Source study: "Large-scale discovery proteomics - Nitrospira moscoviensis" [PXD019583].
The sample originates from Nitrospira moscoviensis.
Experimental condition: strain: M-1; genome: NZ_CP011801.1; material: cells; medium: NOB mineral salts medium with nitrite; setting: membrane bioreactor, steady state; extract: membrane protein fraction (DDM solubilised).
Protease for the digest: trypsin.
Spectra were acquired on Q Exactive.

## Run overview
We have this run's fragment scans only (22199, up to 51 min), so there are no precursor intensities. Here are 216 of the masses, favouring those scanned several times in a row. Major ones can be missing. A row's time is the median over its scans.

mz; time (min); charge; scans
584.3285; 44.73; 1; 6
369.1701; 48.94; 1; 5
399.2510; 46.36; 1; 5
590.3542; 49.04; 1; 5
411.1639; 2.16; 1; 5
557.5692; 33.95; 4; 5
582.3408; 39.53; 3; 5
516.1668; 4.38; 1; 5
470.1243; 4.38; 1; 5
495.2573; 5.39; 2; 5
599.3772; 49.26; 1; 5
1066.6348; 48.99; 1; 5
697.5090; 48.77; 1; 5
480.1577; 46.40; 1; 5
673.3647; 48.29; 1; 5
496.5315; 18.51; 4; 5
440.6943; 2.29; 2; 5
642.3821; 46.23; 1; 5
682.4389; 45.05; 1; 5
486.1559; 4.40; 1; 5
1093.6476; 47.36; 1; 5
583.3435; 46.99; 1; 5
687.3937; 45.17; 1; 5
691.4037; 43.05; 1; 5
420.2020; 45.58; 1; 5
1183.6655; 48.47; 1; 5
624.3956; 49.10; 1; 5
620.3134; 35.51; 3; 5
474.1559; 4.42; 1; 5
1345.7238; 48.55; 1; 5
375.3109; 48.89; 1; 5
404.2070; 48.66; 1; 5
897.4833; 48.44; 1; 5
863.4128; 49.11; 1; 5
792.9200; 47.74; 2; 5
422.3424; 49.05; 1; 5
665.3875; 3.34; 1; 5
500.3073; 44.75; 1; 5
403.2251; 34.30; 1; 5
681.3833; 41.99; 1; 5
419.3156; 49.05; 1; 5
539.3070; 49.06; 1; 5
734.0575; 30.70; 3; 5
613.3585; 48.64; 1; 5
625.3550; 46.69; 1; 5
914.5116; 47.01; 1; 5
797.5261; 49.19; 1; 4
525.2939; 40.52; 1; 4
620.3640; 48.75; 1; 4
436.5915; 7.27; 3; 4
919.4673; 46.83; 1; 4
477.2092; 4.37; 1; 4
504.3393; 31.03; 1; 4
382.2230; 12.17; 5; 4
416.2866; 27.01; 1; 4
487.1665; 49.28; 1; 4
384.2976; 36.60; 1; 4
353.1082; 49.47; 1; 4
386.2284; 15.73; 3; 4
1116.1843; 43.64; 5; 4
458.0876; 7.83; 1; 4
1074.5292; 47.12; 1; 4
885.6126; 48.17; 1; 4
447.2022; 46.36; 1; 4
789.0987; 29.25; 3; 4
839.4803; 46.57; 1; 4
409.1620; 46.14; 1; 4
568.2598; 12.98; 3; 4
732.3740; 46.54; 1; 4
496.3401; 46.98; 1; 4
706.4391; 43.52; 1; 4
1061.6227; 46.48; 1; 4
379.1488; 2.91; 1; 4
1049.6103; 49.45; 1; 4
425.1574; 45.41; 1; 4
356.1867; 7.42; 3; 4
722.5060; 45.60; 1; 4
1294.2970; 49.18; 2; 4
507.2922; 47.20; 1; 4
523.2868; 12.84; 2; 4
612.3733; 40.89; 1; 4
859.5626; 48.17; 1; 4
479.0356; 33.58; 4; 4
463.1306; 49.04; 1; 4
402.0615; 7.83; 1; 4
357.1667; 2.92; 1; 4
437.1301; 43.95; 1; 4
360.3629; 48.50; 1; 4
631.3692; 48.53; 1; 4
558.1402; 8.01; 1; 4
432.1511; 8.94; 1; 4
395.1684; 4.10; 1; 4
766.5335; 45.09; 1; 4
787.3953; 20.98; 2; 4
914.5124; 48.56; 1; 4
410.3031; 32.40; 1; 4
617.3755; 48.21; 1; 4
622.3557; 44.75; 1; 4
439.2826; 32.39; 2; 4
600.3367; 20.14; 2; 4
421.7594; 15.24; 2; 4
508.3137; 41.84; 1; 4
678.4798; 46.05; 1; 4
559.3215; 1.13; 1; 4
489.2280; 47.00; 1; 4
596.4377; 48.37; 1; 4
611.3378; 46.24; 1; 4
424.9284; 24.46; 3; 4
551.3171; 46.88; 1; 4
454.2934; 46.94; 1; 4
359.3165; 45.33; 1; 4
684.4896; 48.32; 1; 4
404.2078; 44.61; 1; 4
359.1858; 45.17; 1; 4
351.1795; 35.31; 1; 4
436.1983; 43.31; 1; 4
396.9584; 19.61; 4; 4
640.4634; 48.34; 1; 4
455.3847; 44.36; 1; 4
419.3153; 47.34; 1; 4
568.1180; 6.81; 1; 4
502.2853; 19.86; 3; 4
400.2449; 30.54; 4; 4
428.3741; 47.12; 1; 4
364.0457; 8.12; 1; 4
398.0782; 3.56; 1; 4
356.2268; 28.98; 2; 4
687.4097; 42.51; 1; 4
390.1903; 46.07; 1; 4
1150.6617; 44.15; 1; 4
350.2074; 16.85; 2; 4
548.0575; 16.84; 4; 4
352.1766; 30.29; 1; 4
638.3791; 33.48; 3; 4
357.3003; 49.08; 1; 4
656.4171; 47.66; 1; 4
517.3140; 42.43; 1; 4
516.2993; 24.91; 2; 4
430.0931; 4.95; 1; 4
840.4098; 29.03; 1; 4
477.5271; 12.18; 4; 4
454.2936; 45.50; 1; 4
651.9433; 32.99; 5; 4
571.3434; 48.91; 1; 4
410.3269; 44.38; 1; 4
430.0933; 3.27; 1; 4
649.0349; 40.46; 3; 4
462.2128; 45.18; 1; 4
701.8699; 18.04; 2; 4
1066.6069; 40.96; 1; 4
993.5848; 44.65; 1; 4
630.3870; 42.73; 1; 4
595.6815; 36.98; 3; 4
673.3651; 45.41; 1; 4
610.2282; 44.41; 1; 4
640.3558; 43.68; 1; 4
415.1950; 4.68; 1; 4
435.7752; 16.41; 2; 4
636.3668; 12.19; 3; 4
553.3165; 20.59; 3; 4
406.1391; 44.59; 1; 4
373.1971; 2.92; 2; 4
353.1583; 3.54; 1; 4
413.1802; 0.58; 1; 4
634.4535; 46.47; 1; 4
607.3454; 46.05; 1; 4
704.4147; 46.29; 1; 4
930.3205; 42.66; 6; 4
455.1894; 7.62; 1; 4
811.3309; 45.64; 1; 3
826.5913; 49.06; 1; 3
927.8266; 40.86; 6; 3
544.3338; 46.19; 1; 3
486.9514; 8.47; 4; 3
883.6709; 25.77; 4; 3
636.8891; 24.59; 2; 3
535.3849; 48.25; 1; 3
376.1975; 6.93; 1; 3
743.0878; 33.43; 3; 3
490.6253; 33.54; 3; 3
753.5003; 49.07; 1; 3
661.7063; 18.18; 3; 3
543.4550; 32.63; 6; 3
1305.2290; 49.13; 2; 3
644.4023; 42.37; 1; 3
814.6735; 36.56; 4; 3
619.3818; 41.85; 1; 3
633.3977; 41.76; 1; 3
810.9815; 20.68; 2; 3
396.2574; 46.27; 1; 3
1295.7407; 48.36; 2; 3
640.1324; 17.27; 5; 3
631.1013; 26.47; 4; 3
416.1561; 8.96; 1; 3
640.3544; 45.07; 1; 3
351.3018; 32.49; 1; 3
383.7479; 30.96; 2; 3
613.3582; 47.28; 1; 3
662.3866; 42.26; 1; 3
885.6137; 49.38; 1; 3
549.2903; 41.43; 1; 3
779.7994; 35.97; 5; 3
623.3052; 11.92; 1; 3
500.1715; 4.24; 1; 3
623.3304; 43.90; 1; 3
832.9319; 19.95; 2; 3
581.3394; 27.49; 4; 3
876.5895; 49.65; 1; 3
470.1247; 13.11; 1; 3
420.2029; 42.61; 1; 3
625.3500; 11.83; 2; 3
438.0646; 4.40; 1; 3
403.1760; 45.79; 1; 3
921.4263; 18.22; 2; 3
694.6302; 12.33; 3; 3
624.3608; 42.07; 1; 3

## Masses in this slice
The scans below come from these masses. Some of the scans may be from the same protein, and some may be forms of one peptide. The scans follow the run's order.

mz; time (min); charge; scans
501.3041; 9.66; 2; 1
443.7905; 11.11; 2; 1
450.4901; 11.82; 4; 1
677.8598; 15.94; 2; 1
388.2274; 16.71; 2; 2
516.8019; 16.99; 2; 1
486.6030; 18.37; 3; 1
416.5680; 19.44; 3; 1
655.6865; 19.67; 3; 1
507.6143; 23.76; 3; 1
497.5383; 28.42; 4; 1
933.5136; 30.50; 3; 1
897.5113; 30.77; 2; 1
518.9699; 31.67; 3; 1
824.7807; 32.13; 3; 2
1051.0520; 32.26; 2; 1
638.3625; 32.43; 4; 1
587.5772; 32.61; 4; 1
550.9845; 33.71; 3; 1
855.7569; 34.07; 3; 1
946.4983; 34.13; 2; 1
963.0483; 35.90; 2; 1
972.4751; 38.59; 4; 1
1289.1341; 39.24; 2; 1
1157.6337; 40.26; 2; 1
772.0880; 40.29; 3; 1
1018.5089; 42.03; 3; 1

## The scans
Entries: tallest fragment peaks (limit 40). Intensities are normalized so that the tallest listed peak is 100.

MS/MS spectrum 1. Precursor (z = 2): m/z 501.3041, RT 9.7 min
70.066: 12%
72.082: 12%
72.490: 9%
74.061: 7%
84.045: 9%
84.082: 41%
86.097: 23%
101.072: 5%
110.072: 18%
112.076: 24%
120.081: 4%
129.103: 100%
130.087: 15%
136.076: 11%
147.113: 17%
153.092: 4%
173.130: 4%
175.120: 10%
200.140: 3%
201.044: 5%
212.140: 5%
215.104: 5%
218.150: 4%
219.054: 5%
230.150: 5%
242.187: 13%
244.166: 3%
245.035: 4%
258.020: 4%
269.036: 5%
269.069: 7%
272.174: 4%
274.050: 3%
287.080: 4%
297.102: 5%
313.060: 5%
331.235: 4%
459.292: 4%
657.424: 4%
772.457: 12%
Peptide: TKDVVQALK - 98%
Source protein: Putative Regulator protein, AsnC family (NITMOv2_2239, A0A0K2GCH1)
Fragment ions:
72.082 → imm(V)
74.061 → a1
84.045 → imm(Q-17)
84.082 → imm(K-17)
86.097 → imm(L/I)
101.072 → imm(Q)
129.103 → y1-18
130.087 → y1-17
147.113 → y1
212.140 → b2-18
230.150 → b2
242.187 → y2-18
331.235 → y3
459.292 → y4
657.424 → y6
772.457 → y7

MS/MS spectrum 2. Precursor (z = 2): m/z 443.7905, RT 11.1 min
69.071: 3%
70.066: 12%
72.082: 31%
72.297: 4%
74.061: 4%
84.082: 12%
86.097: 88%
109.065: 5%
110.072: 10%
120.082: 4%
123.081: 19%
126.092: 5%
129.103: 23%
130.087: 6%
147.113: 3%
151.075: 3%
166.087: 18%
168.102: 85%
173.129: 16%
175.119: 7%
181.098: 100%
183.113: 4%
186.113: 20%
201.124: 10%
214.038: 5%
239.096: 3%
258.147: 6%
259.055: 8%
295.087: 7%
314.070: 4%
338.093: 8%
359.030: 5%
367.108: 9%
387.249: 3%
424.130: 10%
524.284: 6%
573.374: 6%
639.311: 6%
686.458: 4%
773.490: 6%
Peptide: ISLGLKQK - 99%
Source protein: Small ribosomal subunit protein bS1 (rpsA, A0A0K2G782)
Fragment ions:
84.082 → imm(K-17)
86.097 → imm(L/I)
129.103 → y1-18
130.087 → y1-17
147.113 → y1
173.129 → a2
183.113 → b2-18
201.124 → b2
258.147 → y2-17
387.249 → y7(2+)
573.374 → y5
686.458 → y6
773.490 → y7

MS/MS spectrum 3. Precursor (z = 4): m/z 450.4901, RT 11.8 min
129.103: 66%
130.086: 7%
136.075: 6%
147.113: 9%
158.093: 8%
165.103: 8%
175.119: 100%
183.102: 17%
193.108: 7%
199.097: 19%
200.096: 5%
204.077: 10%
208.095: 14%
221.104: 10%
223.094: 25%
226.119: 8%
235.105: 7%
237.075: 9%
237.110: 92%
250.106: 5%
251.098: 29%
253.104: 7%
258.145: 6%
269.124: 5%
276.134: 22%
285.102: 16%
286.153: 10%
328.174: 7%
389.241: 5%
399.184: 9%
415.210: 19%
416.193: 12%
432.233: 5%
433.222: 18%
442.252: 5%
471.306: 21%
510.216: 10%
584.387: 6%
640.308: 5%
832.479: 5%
Peptide: HM[Oxidation]PQVTEKDVTKLEK - 90%
Source protein: Corrinoid adenosyltransferase (yvqK, A0A0K2GBC6)
Fragment ions:
129.103 → y1-18
130.086 → y1-17
147.113 → y1
221.104 → b2-64
258.145 → y2-18
285.102 → b2
389.241 → y3
510.216 → b4
832.479 → y7

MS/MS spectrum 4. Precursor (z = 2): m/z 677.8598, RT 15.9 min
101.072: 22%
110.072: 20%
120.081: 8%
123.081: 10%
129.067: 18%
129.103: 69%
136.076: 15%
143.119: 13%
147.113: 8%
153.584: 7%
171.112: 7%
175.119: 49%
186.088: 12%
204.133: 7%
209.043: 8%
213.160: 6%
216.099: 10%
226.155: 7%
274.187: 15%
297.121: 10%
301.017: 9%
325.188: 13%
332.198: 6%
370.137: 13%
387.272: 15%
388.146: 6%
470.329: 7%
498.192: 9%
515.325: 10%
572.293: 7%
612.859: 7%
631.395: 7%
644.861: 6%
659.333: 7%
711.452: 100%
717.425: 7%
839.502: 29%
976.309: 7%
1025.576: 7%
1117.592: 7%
Peptide: GASDGQQPVQLVR - 99%
Source protein: Membrane protein insertase YidC (oxaA, A0A0K2G780)
Fragment ions:
101.072 → a2
129.067 → b2
175.119 → y1
186.088 → GQ internal
213.160 → LV internal
216.099 → b3
274.187 → y2
325.188 → QPV internal
370.137 → b5-18
387.272 → y3
388.146 → b5
498.192 → b6-18
515.325 → y4
711.452 → y6
839.502 → y7

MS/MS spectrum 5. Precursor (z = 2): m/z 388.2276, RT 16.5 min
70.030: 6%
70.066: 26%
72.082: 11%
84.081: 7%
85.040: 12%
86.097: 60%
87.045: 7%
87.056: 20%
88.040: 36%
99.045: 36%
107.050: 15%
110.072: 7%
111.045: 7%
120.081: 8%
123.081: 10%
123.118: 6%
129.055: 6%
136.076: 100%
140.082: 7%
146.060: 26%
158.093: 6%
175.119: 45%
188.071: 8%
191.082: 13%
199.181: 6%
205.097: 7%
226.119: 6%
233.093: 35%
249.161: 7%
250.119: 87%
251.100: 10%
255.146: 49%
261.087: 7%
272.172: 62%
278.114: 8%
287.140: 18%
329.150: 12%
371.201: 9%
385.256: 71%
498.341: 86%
Peptide: no confident match

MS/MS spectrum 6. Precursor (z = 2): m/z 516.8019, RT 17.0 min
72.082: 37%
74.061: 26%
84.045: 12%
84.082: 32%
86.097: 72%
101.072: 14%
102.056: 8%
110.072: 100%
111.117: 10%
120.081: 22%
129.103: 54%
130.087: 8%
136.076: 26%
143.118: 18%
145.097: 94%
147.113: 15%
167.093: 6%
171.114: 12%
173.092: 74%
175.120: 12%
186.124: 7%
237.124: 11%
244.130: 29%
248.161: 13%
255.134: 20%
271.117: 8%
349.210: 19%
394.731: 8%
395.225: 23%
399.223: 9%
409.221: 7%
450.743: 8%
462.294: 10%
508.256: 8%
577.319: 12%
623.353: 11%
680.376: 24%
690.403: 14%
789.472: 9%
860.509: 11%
Peptide: TAAVIDITTK - 99%
Source protein: Putative TonB-dependent siderophore receptor (NITMOv2_3447, A0A0K2GG49)
Fragment ions:
72.082 → imm(V)
74.061 → a1
84.082 → imm(K-17)
86.097 → imm(L/I)
129.103 → y1-18
130.087 → y1-17
143.118 → AV-28 internal
145.097 → a2
147.113 → y1
171.114 → AV internal
173.092 → b2
244.130 → b3
248.161 → y2
349.210 → y3
399.223 → AVID internal
462.294 → y4
577.319 → y5
690.403 → y6
789.472 → y7
860.509 → y8

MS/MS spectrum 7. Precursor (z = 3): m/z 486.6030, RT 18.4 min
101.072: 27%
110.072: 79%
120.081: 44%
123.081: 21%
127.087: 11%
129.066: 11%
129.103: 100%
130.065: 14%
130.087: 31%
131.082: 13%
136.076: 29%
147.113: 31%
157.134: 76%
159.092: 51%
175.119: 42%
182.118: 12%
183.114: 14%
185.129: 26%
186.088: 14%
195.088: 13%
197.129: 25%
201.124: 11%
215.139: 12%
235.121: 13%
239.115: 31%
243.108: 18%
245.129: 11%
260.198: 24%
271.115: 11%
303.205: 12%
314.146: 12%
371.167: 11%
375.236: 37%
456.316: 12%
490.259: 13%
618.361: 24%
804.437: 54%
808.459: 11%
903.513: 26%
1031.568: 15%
Peptide: LAGGQQVWKDSLR - 99%
Source protein: Corrinoid adenosyltransferase (yvqK, A0A0K2GBC6)
Fragment ions:
101.072 → imm(Q)
157.134 → a2
159.092 → imm(W)
175.119 → y1
185.129 → b2
186.088 → AGG internal
243.108 → GGQ internal
314.146 → GQQ internal
371.167 → GGQQ internal
375.236 → y3
490.259 → y4
618.361 → y5
804.437 → y6
903.513 → y7
1031.568 → y8

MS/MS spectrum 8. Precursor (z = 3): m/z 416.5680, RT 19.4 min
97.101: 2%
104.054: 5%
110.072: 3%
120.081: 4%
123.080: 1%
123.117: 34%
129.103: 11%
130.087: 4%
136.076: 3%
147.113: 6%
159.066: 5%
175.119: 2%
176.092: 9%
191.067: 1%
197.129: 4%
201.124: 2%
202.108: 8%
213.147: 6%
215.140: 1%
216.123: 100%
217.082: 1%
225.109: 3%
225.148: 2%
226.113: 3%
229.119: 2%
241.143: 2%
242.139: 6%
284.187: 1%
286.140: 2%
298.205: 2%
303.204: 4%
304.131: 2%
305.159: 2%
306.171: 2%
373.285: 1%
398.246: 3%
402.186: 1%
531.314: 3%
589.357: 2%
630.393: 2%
Peptide: IKGGMMVDIGVK - 90%
Source protein: Small ribosomal subunit protein bS1 (rpsA, A0A0K2G782)
Fragment ions:
104.054 → imm(M)
129.103 → y1-18
130.087 → y1-17
147.113 → y1
303.204 → y3
531.314 → y5
630.393 → y6

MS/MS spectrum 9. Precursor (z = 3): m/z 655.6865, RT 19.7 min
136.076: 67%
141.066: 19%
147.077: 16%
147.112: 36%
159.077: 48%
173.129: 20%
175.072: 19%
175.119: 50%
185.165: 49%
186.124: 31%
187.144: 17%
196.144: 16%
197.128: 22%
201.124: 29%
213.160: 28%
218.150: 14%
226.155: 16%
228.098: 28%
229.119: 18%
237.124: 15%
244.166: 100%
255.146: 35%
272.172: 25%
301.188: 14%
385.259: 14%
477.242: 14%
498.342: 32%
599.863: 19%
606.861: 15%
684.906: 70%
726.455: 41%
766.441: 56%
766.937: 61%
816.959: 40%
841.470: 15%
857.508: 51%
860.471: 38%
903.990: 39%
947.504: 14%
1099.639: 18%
Peptide: ASSSTYGVSRKDVELLPR - 99%
Source protein: Putative TonB-dependent siderophore receptor (NITMOv2_3447, A0A0K2GG49)
Fragment ions:
136.076 → imm(Y)
141.066 → b2-18
147.077 → SS-28 internal
159.077 → b2
175.072 → SS internal
175.119 → y1
201.124 → VE-28 internal
228.098 → b3-18
229.119 → VE internal
255.146 → y2-17
272.172 → y2
385.259 → y3
498.342 → y4
606.861 → y10(2+)
684.906 → y12(2+)
726.455 → y6
766.441 → y13(2+)
766.937 → y13(2+) isotope
816.959 → y14(2+)
841.470 → y7
860.471 → y15(2+)
903.990 → y16(2+)
947.504 → y17(2+)

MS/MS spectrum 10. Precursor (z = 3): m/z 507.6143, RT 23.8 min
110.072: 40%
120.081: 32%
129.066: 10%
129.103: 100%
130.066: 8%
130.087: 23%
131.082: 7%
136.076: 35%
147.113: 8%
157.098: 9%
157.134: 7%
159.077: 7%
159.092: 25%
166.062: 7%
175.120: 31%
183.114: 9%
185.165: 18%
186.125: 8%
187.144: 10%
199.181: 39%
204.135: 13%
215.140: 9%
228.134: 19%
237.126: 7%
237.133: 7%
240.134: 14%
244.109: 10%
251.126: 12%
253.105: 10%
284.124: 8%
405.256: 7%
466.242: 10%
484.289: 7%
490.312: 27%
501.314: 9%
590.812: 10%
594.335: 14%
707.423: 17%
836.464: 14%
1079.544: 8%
Peptide: GAVLTGWELKQYR - 99%
Source protein: Membrane protein insertase YidC (oxaA, A0A0K2G780)
Fragment ions:
129.066 → b2
136.076 → imm(Y)
159.092 → imm(W)
175.120 → y1
228.134 → b3
466.242 → y3
590.812 → y9(2+)
594.335 → y4
707.423 → y5
836.464 → y6

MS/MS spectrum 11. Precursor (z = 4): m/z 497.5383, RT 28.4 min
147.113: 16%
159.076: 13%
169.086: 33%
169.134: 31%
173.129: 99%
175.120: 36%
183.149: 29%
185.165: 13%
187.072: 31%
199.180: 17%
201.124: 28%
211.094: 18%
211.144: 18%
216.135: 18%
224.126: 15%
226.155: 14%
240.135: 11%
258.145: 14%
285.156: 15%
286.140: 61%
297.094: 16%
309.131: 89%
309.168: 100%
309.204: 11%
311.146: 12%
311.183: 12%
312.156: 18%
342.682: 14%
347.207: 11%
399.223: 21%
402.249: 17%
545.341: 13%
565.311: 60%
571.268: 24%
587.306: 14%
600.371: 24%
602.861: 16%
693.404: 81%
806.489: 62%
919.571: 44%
Peptide: LSKEEPVDAVLIKYLNR - 99%
Source protein: Corrinoid adenosyltransferase (yvqK, A0A0K2GBC6)
Fragment ions:
159.076 → DA-28 internal
173.129 → a2
175.120 → y1
187.072 → DA internal
201.124 → b2
216.135 → SK internal
240.135 → KE-18 internal
258.145 → KE internal
286.140 → VDA internal
312.156 → PVD internal
342.682 → b6(2+)
347.207 → y5(2+)
399.223 → DAVL internal
402.249 → y3
545.341 → y9(2+)
565.311 → y4
587.306 → b5
602.861 → y10(2+)
693.404 → y5
806.489 → y6
919.571 → y7

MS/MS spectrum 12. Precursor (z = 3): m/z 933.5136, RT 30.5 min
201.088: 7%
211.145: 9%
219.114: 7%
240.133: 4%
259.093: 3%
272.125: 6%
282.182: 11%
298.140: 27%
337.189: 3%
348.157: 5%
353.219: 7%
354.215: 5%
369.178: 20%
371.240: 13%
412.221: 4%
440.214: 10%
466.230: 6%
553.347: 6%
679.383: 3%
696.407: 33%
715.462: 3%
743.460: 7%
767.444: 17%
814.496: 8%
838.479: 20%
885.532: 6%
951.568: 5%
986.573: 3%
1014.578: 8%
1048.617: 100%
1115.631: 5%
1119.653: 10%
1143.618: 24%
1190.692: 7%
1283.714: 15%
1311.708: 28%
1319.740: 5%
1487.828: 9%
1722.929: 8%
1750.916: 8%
Peptide: AVRFLGVAAEEPAPAEAAPLAAPVEPVR - 99%
Source protein: Uncharacterized protein (NITMOv2_0186, A0A0K2G6M7)
Fragment ions:
201.088 → AE internal
211.145 → PL internal
240.133 → APA internal
259.093 → EE internal
272.125 → AAE internal
282.182 → APL internal
298.140 → EPA internal
337.189 → PAPA internal
353.219 → AAPL internal
354.215 → y3-17
369.178 → APAE internal
371.240 → y3
440.214 → PAEAA internal
466.230 → PAPAE internal
679.383 → y6-17
696.407 → y6
715.462 → a7
743.460 → b7
767.444 → y7
814.496 → b8
838.479 → y8
885.532 → b9
951.568 → y9
1014.578 → b10
1048.617 → y10
1119.653 → y11
1143.618 → b11
1190.692 → y12
1283.714 → a13
1311.708 → b13
1319.740 → y13
1487.828 → y15
1722.929 → a18
1750.916 → b18

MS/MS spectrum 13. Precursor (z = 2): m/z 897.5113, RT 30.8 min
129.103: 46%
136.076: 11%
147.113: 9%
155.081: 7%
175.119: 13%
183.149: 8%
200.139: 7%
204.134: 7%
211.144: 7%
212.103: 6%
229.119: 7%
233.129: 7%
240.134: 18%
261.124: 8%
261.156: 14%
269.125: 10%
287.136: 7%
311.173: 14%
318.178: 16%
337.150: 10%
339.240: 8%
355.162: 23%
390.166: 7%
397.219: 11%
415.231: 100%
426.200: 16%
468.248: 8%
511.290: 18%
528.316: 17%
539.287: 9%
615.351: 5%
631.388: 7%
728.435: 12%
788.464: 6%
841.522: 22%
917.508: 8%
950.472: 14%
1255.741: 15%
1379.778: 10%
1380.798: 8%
Peptide: [Gln->pyro-Glu]-QKDLAPLKEFILPGGGK - 99%
Source protein: Corrinoid adenosyltransferase (yvqK, A0A0K2GBC6)
Fragment ions:
129.103 → y1-18
147.113 → y1
155.081 → PG internal
183.149 → PL-28 internal
204.134 → y2
211.144 → PL internal
212.103 → PGG internal
229.119 → DL internal
240.134 → b2
261.156 → y3
269.125 → PGGG internal
318.178 → y4
337.150 → b3-18
339.240 → PLK internal
355.162 → b3
415.231 → y5
468.248 → b4
511.290 → y6-17
528.316 → y6
539.287 → b5
615.351 → PLKEF internal
728.435 → PLKEFI internal
788.464 → y8
917.508 → y9
1255.741 → y12
1379.778 → b12

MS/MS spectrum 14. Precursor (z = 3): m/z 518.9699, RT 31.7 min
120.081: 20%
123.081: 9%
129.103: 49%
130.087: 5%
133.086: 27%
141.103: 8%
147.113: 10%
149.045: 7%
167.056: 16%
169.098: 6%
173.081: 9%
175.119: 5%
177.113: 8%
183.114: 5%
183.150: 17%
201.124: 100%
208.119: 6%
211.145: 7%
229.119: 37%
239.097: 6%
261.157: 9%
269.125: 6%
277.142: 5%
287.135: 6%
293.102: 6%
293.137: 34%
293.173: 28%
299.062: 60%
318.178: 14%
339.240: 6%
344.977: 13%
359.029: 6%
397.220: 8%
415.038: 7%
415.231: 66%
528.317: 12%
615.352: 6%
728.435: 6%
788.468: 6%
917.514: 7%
Relative to scan 13, this peptide measures about 239.12 Da lighter. Recurring here: scan 13's y1, y3, y4, y5, y6, y8 and y9.
Peptide: DLAPLKEFILPGGGK - 99%
Source protein: Corrinoid adenosyltransferase (yvqK, A0A0K2GBC6)
Fragment ions:
120.081 → imm(F)
129.103 → y1-18
130.087 → y1-17
141.103 → AP-28 internal
147.113 → y1
169.098 → AP internal
183.150 → PL-28 internal
201.124 → a2
208.119 → y5(2+)
211.145 → PL internal
229.119 → b2
261.157 → y3
269.125 → PGGG internal
318.178 → y4
339.240 → PLK internal
415.231 → y5
528.317 → y6
615.352 → PLKEF internal
728.435 → PLKEFI internal
788.468 → y8
917.514 → y9

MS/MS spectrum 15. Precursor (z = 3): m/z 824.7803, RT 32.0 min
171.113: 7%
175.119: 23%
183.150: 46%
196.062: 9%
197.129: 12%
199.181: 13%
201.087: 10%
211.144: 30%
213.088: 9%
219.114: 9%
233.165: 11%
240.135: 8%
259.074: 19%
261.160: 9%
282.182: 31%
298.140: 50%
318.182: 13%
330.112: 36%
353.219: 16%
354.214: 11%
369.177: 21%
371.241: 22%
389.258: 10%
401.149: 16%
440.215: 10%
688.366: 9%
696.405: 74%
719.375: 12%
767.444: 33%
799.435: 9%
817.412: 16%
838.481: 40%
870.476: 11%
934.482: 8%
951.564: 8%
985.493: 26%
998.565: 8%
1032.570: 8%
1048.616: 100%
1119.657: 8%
Compared with scan 12, this peptide measures about 326.20 Da lighter. Recurring here: scan 12's y3, y6, y7, y8, y9, y10 and y11. Shifted by that mass: scan 12's b10 to 688.366 (b7 here), b11 to 817.412 (b8 here), b13 to 985.493 (b10 here).
Peptide: FLGVAAEEPAPAEAAPLAAPVEPVR - 99%
Source protein: Uncharacterized protein (NITMOv2_0186, A0A0K2G6M7)
Fragment ions:
171.113 → LG internal
175.119 → y1
183.150 → PL-28 internal
197.129 → PV internal
201.087 → AE internal
211.144 → PL internal
233.165 → a2
240.135 → APA internal
261.160 → b2
282.182 → APL internal
298.140 → EPA internal
318.182 → b3
353.219 → AAPL internal
354.214 → y3-17
369.177 → APAE internal
371.241 → y3
440.215 → PAEAA internal
688.366 → b7
696.405 → y6
767.444 → y7
817.412 → b8
838.481 → y8
951.564 → y9
985.493 → b10
1048.616 → y10
1119.657 → y11

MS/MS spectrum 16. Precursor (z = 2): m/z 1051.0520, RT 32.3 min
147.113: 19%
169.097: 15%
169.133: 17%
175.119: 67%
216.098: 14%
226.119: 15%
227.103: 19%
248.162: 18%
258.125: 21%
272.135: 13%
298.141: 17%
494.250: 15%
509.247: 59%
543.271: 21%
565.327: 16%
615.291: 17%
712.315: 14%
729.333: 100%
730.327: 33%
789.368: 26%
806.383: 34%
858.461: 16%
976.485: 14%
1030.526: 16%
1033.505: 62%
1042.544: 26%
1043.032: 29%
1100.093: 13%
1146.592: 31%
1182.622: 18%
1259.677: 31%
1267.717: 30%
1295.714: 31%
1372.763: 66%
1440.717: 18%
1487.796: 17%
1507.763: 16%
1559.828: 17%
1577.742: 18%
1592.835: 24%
Peptide: AWERADILLGGLPAEYGNR - 99%
Source protein: Putative TonB-dependent siderophore receptor (NITMOv2_3447, A0A0K2GG49)
Fragment ions:
169.097 → PA internal
175.119 → y1
258.125 → b2
272.135 → y2-17
298.141 → PAE internal
509.247 → y4
543.271 → b4
729.333 → b6
806.383 → y7
976.485 → y9
1033.505 → y10
1146.592 → y11
1182.622 → b11
1259.677 → y12
1267.717 → a12
1295.714 → b12
1372.763 → y13
1487.796 → y14
1592.835 → b15

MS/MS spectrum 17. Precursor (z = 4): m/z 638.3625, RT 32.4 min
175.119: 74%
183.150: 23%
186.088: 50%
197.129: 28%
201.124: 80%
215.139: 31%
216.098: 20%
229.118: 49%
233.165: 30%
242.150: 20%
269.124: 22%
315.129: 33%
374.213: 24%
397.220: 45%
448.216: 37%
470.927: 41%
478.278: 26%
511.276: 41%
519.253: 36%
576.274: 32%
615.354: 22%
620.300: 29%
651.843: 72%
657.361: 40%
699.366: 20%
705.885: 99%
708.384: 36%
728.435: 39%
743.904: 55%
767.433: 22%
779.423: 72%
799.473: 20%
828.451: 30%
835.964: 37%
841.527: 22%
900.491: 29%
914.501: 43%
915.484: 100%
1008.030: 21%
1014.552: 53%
Peptide: DLAPLKEFILPGGGKVSGFLHQAR - 90%
Source protein: Corrinoid adenosyltransferase (yvqK, A0A0K2GBC6)
Fragment ions:
175.119 → y1
201.124 → a2
229.118 → b2
269.124 → PGGG internal
374.213 → y3
397.220 → PGGGK internal
470.927 → y14(3+)
511.276 → y4
615.354 → PLKEF internal
657.361 → y13(2+)
705.885 → y14(2+)
728.435 → PLKEFI internal
767.433 → b7
828.451 → y7
914.501 → b8
915.484 → y8
1014.552 → y9

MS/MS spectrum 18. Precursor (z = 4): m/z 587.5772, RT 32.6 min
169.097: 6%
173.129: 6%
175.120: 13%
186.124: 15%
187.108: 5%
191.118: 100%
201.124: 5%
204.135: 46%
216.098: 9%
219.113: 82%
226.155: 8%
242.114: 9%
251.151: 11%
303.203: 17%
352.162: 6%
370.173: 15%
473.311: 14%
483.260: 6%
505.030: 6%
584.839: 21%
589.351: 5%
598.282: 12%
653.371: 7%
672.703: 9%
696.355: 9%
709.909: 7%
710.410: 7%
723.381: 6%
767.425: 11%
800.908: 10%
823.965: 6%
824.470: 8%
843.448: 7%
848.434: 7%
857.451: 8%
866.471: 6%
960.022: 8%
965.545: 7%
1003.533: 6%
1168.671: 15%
Peptide: AFLPGSQIDLHPVRDLDGLVGK - 99%
Source protein: Small ribosomal subunit protein bS1 (rpsA, A0A0K2G782)
Fragment ions:
186.124 → y2-18
187.108 → y2-17
191.118 → a2
204.135 → y2
216.098 → SQ internal
219.113 → b2
242.114 → PGS internal
251.151 → LH internal
303.203 → y3
370.173 → PGSQ internal
473.311 → y5
483.260 → PGSQI internal
584.839 → y11(2+)
598.282 → PGSQID internal
653.371 → y12(2+)
672.703 → y19(3+)
709.909 → y13(2+)
710.410 → y13(2+) isotope
767.425 → y14(2+)
823.965 → y15(2+)
824.470 → y15(2+) isotope
960.022 → y18(2+)
1168.671 → y11

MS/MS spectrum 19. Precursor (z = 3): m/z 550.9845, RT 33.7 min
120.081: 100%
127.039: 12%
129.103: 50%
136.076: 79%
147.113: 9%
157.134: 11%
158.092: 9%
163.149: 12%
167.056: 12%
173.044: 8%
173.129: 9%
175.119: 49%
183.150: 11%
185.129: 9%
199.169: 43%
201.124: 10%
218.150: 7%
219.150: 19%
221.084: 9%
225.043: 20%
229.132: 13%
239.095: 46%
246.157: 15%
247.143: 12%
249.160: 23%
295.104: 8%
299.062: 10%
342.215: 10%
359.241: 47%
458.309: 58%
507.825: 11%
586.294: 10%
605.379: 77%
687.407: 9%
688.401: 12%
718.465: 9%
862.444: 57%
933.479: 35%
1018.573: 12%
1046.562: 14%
Peptide: YLNRLSDALFVLAR - 99%
Source protein: Corrinoid adenosyltransferase (yvqK, A0A0K2GBC6)
Fragment ions:
120.081 → imm(F)
136.076 → imm(Y)
157.134 → AL-28 internal
158.092 → y1-17
173.129 → LS-28 internal
175.119 → y1
185.129 → AL internal
201.124 → LS internal
219.150 → FV-28 internal
229.132 → y2-17
246.157 → y2
247.143 → FV internal
249.160 → a2
342.215 → y3-17
359.241 → y3
458.309 → y4
605.379 → y5
718.465 → y6
862.444 → b7
933.479 → b8
1018.573 → a9
1046.562 → b9

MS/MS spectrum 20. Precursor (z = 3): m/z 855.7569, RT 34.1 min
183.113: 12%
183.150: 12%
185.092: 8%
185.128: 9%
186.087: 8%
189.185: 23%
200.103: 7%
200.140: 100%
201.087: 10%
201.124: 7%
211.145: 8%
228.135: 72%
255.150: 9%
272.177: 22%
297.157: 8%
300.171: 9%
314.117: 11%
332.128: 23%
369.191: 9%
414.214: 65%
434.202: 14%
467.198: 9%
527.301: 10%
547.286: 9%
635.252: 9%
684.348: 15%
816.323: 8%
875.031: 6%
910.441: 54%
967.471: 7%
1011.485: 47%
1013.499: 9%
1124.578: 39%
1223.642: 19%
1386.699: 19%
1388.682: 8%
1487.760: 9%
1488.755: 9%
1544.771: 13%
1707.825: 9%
Peptide: NIWIPSM[Oxidation]YGTYVITPEHLSGDR - 99%
Source protein: Uncharacterized protein (NITMOv2_0186, A0A0K2G6M7)
Fragment ions:
183.113 → LS-18 internal
183.150 → IP-28 internal
185.092 → PS internal
200.140 → a2
201.124 → LS internal
211.145 → IP internal
228.135 → b2
272.177 → IW-28 internal
300.171 → IW internal
314.117 → PSM[Oxidation]-18 internal
332.128 → PSM[Oxidation] internal
414.214 → b3
434.202 → y4
527.301 → b4
547.286 → y5
684.348 → y6
910.441 → y8
1011.485 → y9
1124.578 → y10
1223.642 → y11
1386.699 → y12
1487.760 → y13
1488.755 → y13 isotope
1544.771 → y14
1707.825 → y15

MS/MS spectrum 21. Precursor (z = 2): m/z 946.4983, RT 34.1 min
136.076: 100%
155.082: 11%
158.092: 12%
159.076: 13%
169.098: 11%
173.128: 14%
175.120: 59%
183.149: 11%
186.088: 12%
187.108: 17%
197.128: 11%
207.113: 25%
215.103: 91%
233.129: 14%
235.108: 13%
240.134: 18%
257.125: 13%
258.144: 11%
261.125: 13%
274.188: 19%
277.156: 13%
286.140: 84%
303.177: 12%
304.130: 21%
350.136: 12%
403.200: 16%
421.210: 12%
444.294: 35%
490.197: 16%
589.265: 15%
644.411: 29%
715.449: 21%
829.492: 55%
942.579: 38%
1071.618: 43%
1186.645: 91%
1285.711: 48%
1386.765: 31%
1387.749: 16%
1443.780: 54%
Peptide: VDAYGTVDELNASIGIVR - 99%
Source protein: Corrinoid adenosyltransferase (yvqK, A0A0K2GBC6)
Fragment ions:
136.076 → imm(Y)
158.092 → y1-17
159.076 → GT internal
175.120 → y1
186.088 → NA internal
187.108 → a2
207.113 → AY-28 internal
215.103 → b2
235.108 → AY internal
258.144 → a3
274.188 → y2
286.140 → b3
350.136 → DAY internal
421.210 → YGTV internal
444.294 → y4
589.265 → b6-18
644.411 → y6
715.449 → y7
829.492 → y8
942.579 → y9
1071.618 → y10
1186.645 → y11
1285.711 → y12
1386.765 → y13
1443.780 → y14

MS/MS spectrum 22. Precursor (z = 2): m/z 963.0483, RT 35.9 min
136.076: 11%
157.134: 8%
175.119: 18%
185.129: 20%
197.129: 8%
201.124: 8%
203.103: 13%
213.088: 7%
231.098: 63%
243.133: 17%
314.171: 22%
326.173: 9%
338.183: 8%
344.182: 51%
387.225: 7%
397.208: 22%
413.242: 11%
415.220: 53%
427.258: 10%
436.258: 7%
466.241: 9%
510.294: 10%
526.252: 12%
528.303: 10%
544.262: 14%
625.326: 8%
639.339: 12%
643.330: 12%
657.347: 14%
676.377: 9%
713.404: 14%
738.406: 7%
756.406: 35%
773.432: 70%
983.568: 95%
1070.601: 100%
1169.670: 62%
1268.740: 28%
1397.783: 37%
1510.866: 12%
Peptide: TELAIEVVSPLPPLQYR - 99%
Source protein: Putative TonB-dependent siderophore receptor (NITMOv2_3447, A0A0K2GG49)
Fragment ions:
136.076 → imm(Y)
157.134 → LA-28 internal
175.119 → y1
185.129 → LA internal
203.103 → a2
213.088 → b2-18
231.098 → b2
243.133 → EL internal
314.171 → ELA internal
326.173 → b3-18
338.183 → y2
344.182 → b3
387.225 → a4
397.208 → b4-18
413.242 → AIEV internal
415.220 → b4
427.258 → ELAI internal
436.258 → PPLQ internal
466.241 → y3
510.294 → b5-18
528.303 → b5
639.339 → b6-18
657.347 → b6
676.377 → y5
738.406 → b7-18
773.432 → y6
983.568 → y8
1070.601 → y9
1169.670 → y10
1268.740 → y11
1397.783 → y12
1510.866 → y13

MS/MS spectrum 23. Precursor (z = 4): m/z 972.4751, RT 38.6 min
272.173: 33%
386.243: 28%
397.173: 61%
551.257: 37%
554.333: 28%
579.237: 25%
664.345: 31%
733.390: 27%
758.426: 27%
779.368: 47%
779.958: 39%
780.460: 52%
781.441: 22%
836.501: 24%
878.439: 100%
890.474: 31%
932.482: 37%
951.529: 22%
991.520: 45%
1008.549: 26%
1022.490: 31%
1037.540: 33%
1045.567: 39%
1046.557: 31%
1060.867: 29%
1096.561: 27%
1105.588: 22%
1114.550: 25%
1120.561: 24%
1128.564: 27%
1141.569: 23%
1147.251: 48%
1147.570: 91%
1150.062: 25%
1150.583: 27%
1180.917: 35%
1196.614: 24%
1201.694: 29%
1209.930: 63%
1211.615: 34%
Peptide: GTVSTGSDAQLDRN[Deamidated]ALAALYEETFRNLEEGTITEGR as its M+1 isotope - 40% or GTVSTGSDAQLDRNALAALYEETFRNLEEGTITEGR as its M+2 isotope - 10% or GTVSTGSDAQ[Deamidated]LDRNALAALYEETFRNLEEGTITEGR as its M+1 isotope - 10%
The extra dalton could be deamidation or an isotope peak.
Source protein: Small ribosomal subunit protein bS1 (rpsA, A0A0K2G782), if the peptide is right
Fragment ions (first sequence):
733.390 → y7
1022.490 → y17(2+)
1037.540 → y27(3+)
1114.550 → y19(2+)
1128.564 → y30(3+)
1141.569 → y20-17(2+)
1147.570 → y31(3+)
1150.062 → y20(2+)

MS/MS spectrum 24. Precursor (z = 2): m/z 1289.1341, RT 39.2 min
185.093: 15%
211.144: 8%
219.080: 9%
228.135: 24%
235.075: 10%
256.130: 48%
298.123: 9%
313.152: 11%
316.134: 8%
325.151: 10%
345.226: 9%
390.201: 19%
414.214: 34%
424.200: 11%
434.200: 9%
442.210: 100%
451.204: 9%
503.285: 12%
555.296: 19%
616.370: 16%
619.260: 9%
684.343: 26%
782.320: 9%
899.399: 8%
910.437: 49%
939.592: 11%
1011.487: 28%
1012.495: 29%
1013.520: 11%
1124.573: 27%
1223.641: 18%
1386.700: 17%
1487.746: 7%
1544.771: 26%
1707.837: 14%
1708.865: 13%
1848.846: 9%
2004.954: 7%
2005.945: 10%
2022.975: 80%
Against scan 20, the neutral mass is about 12.00 Da heavier. Recurring here: that scan's y8, y9, y10, y11, y12, y13, y14 and y15.
Peptide: [Formyl]-NIWIPSMYGTYVITPEHLSGDR - 90%
Source protein: Uncharacterized protein (NITMOv2_0186, A0A0K2G6M7)
Fragment ions:
185.093 → PS internal
211.144 → IP internal
219.080 → SM internal
228.135 → a2
256.130 → b2
298.123 → PSM-18 internal
316.134 → PSM internal
414.214 → a3
424.200 → b3-18
434.200 → y4
442.210 → b3
555.296 → b4
684.343 → y6
910.437 → y8
1011.487 → y9
1012.495 → y9 isotope
1124.573 → y10
1223.641 → y11
1386.700 → y12
1487.746 → y13
1544.771 → y14
1707.837 → y15
2004.954 → y18-18
2005.945 → y18-17
2022.975 → y18

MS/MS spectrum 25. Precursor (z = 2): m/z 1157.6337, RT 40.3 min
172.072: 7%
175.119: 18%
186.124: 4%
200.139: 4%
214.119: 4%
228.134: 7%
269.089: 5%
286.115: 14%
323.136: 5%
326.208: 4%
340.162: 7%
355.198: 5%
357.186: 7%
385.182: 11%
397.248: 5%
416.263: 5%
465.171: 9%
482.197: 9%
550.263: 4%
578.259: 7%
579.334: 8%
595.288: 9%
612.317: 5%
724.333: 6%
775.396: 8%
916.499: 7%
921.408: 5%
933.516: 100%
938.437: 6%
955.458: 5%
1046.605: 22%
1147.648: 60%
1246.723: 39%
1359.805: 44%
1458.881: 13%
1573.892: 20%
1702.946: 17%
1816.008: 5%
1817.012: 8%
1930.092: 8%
Peptide: GNNVNLEDVLVTIPSAVYGALR - 90%
Source protein: Putative TonB-dependent siderophore receptor (NITMOv2_3447, A0A0K2GG49)
Fragment ions:
172.072 → b2
175.119 → y1
186.124 → NV-28 internal
200.139 → NL-28 internal
214.119 → NV internal
228.134 → NL internal
269.089 → b3-17
286.115 → b3
355.198 → PSAV internal
385.182 → b4
416.263 → y4
482.197 → b5-17
579.334 → y5
595.288 → b6-17
612.317 → b6
724.333 → b7-17
916.499 → y9-17
933.516 → y9
938.437 → b9-17
955.458 → b9
1046.605 → y10
1147.648 → y11
1246.723 → y12
1359.805 → y13
1458.881 → y14
1573.892 → y15
1702.946 → y16
1816.008 → y17
1817.012 → y17 isotope
1930.092 → y18

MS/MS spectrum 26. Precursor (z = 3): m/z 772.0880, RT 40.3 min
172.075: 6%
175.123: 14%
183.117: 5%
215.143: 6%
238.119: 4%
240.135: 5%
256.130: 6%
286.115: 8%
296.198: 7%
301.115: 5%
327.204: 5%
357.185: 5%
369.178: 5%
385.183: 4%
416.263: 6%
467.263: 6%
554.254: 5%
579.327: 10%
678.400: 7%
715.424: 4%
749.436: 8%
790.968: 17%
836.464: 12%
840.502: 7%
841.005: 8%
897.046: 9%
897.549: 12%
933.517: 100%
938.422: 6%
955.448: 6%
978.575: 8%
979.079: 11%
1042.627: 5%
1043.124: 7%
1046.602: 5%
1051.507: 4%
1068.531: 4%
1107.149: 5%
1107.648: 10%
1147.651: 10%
Same neutral mass as scan 25, in a different charge state and at about the same time. The peaks in common include scan 25's b3, b4, b9, y4, y5, y9, y10 and y11.
Peptide: GNNVNLEDVLVTIPSAVYGALR - 99%
Source protein: Putative TonB-dependent siderophore receptor (NITMOv2_3447, A0A0K2GG49)
Fragment ions:
238.119 → PSA-18 internal
256.130 → PSA internal
286.115 → b3
327.204 → VNL internal
385.183 → b4
416.263 → y4
467.263 → y9(2+)
579.327 → y5
678.400 → y6
749.436 → y7
836.464 → y8
933.517 → y9
938.422 → b9-17
955.448 → b9
1046.602 → y10
1051.507 → b10-17
1068.531 → b10
1147.651 → y11

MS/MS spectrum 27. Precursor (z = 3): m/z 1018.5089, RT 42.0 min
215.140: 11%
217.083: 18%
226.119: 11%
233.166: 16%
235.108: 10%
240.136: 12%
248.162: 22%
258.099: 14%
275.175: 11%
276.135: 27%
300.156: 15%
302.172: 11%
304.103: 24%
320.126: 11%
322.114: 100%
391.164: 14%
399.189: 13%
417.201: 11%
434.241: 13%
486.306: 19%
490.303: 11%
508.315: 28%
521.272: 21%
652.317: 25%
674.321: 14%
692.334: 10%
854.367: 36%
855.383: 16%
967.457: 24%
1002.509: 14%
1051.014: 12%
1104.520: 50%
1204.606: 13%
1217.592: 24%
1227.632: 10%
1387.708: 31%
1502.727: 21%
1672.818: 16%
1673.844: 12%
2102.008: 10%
Peptide: SLTDFGAFIGLEEGIDGLIHISDMSWTK as its M+1 isotope - 99%
Source protein: Small ribosomal subunit protein bS1 (rpsA, A0A0K2G782)
Fragment ions:
215.140 → LT internal
217.083 → TD internal
248.162 → y2
276.135 → FGA internal
300.156 → GLE internal
302.172 → b3
320.126 → DFG internal
391.164 → DFGA internal
399.189 → b4-18
417.201 → b4
434.241 → y3
521.272 → y4
652.317 → y5
674.321 → b7-18
692.334 → b7
854.367 → y7
967.457 → y8
1051.014 → y19(2+)
1104.520 → y9
1217.592 → y10
1387.708 → y12
1502.727 → y13
1672.818 → y15

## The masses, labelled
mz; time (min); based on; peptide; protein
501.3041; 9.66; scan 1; TKDVVQALK; Putative Regulator protein, AsnC family (A0A0K2GCH1)
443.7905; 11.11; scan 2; ISLGLKQK; rpsA
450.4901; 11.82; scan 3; HM[Oxidation]PQVTEKDVTKLEK; yvqK
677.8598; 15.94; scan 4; GASDGQQPVQLVR; oxaA
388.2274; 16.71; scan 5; not assigned; -
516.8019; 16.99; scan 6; TAAVIDITTK; Putative TonB-dependent siderophore receptor (A0A0K2GG49)
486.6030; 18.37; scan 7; LAGGQQVWKDSLR; yvqK
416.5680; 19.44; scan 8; IKGGMMVDIGVK; rpsA
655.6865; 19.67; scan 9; ASSSTYGVSRKDVELLPR; Putative TonB-dependent siderophore receptor (A0A0K2GG49)
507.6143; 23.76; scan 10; GAVLTGWELKQYR; oxaA
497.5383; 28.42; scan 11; LSKEEPVDAVLIKYLNR; yvqK
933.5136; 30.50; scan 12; AVRFLGVAAEEPAPAEAAPLAAPVEPVR; Uncharacterized protein (A0A0K2G6M7)
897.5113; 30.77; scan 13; [Gln->pyro-Glu]-QKDLAPLKEFILPGGGK; yvqK
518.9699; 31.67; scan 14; DLAPLKEFILPGGGK; yvqK
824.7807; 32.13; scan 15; FLGVAAEEPAPAEAAPLAAPVEPVR; Uncharacterized protein (A0A0K2G6M7)
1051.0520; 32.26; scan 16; AWERADILLGGLPAEYGNR; Putative TonB-dependent siderophore receptor (A0A0K2GG49)
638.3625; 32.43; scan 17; DLAPLKEFILPGGGKVSGFLHQAR; yvqK
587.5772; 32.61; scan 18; AFLPGSQIDLHPVRDLDGLVGK; rpsA
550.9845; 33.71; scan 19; YLNRLSDALFVLAR; yvqK
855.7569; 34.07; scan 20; NIWIPSM[Oxidation]YGTYVITPEHLSGDR; Uncharacterized protein (A0A0K2G6M7)
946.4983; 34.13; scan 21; VDAYGTVDELNASIGIVR; yvqK
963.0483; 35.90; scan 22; TELAIEVVSPLPPLQYR; Putative TonB-dependent siderophore receptor (A0A0K2GG49)
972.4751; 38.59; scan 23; GTVSTGSDAQLDRN[Deamidated]ALAALYEETFRNLEEGTITEGR as its M+1 isotope (only a guess); rpsA, if the peptide is right
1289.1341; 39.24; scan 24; [Formyl]-NIWIPSMYGTYVITPEHLSGDR; Uncharacterized protein (A0A0K2G6M7)
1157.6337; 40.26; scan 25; GNNVNLEDVLVTIPSAVYGALR; Putative TonB-dependent siderophore receptor (A0A0K2GG49)
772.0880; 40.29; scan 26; GNNVNLEDVLVTIPSAVYGALR; Putative TonB-dependent siderophore receptor (A0A0K2GG49)
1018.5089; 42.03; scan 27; SLTDFGAFIGLEEGIDGLIHISDMSWTK as its M+1 isotope; rpsA

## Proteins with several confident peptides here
- Scans 2, 8, 18 and 27: 4 peptides of Small ribosomal subunit protein bS1 (rpsA, A0A0K2G782). These scans cover residues 125-158, 263-270 and 381-408 of its 569 residues. Scan 23 may belong here too.
- Scans 3, 7, 11, 13, 14, 17, 19 and 21: 8 peptides of Corrinoid adenosyltransferase (yvqK, A0A0K2GBC6). These scans cover residues 18-48, 92-106, 112-137 and 150-176 of its 198 residues.
- Scans 4 and 10: 2 peptides of Membrane protein insertase YidC (oxaA, A0A0K2G780). These scans cover residues 106-131 of its 563 residues.
- Scans 6, 9, 16, 22, 25 and 26: 5 peptides of Putative TonB-dependent siderophore receptor (NITMOv2_3447, A0A0K2GG49). These scans cover residues 123-179 and 215-243 of its 807 residues.
- Scans 12, 15, 20 and 24: 3 peptides of Uncharacterized protein (NITMOv2_0186, A0A0K2G6M7). These scans cover residues 90-139 of its 139 residues.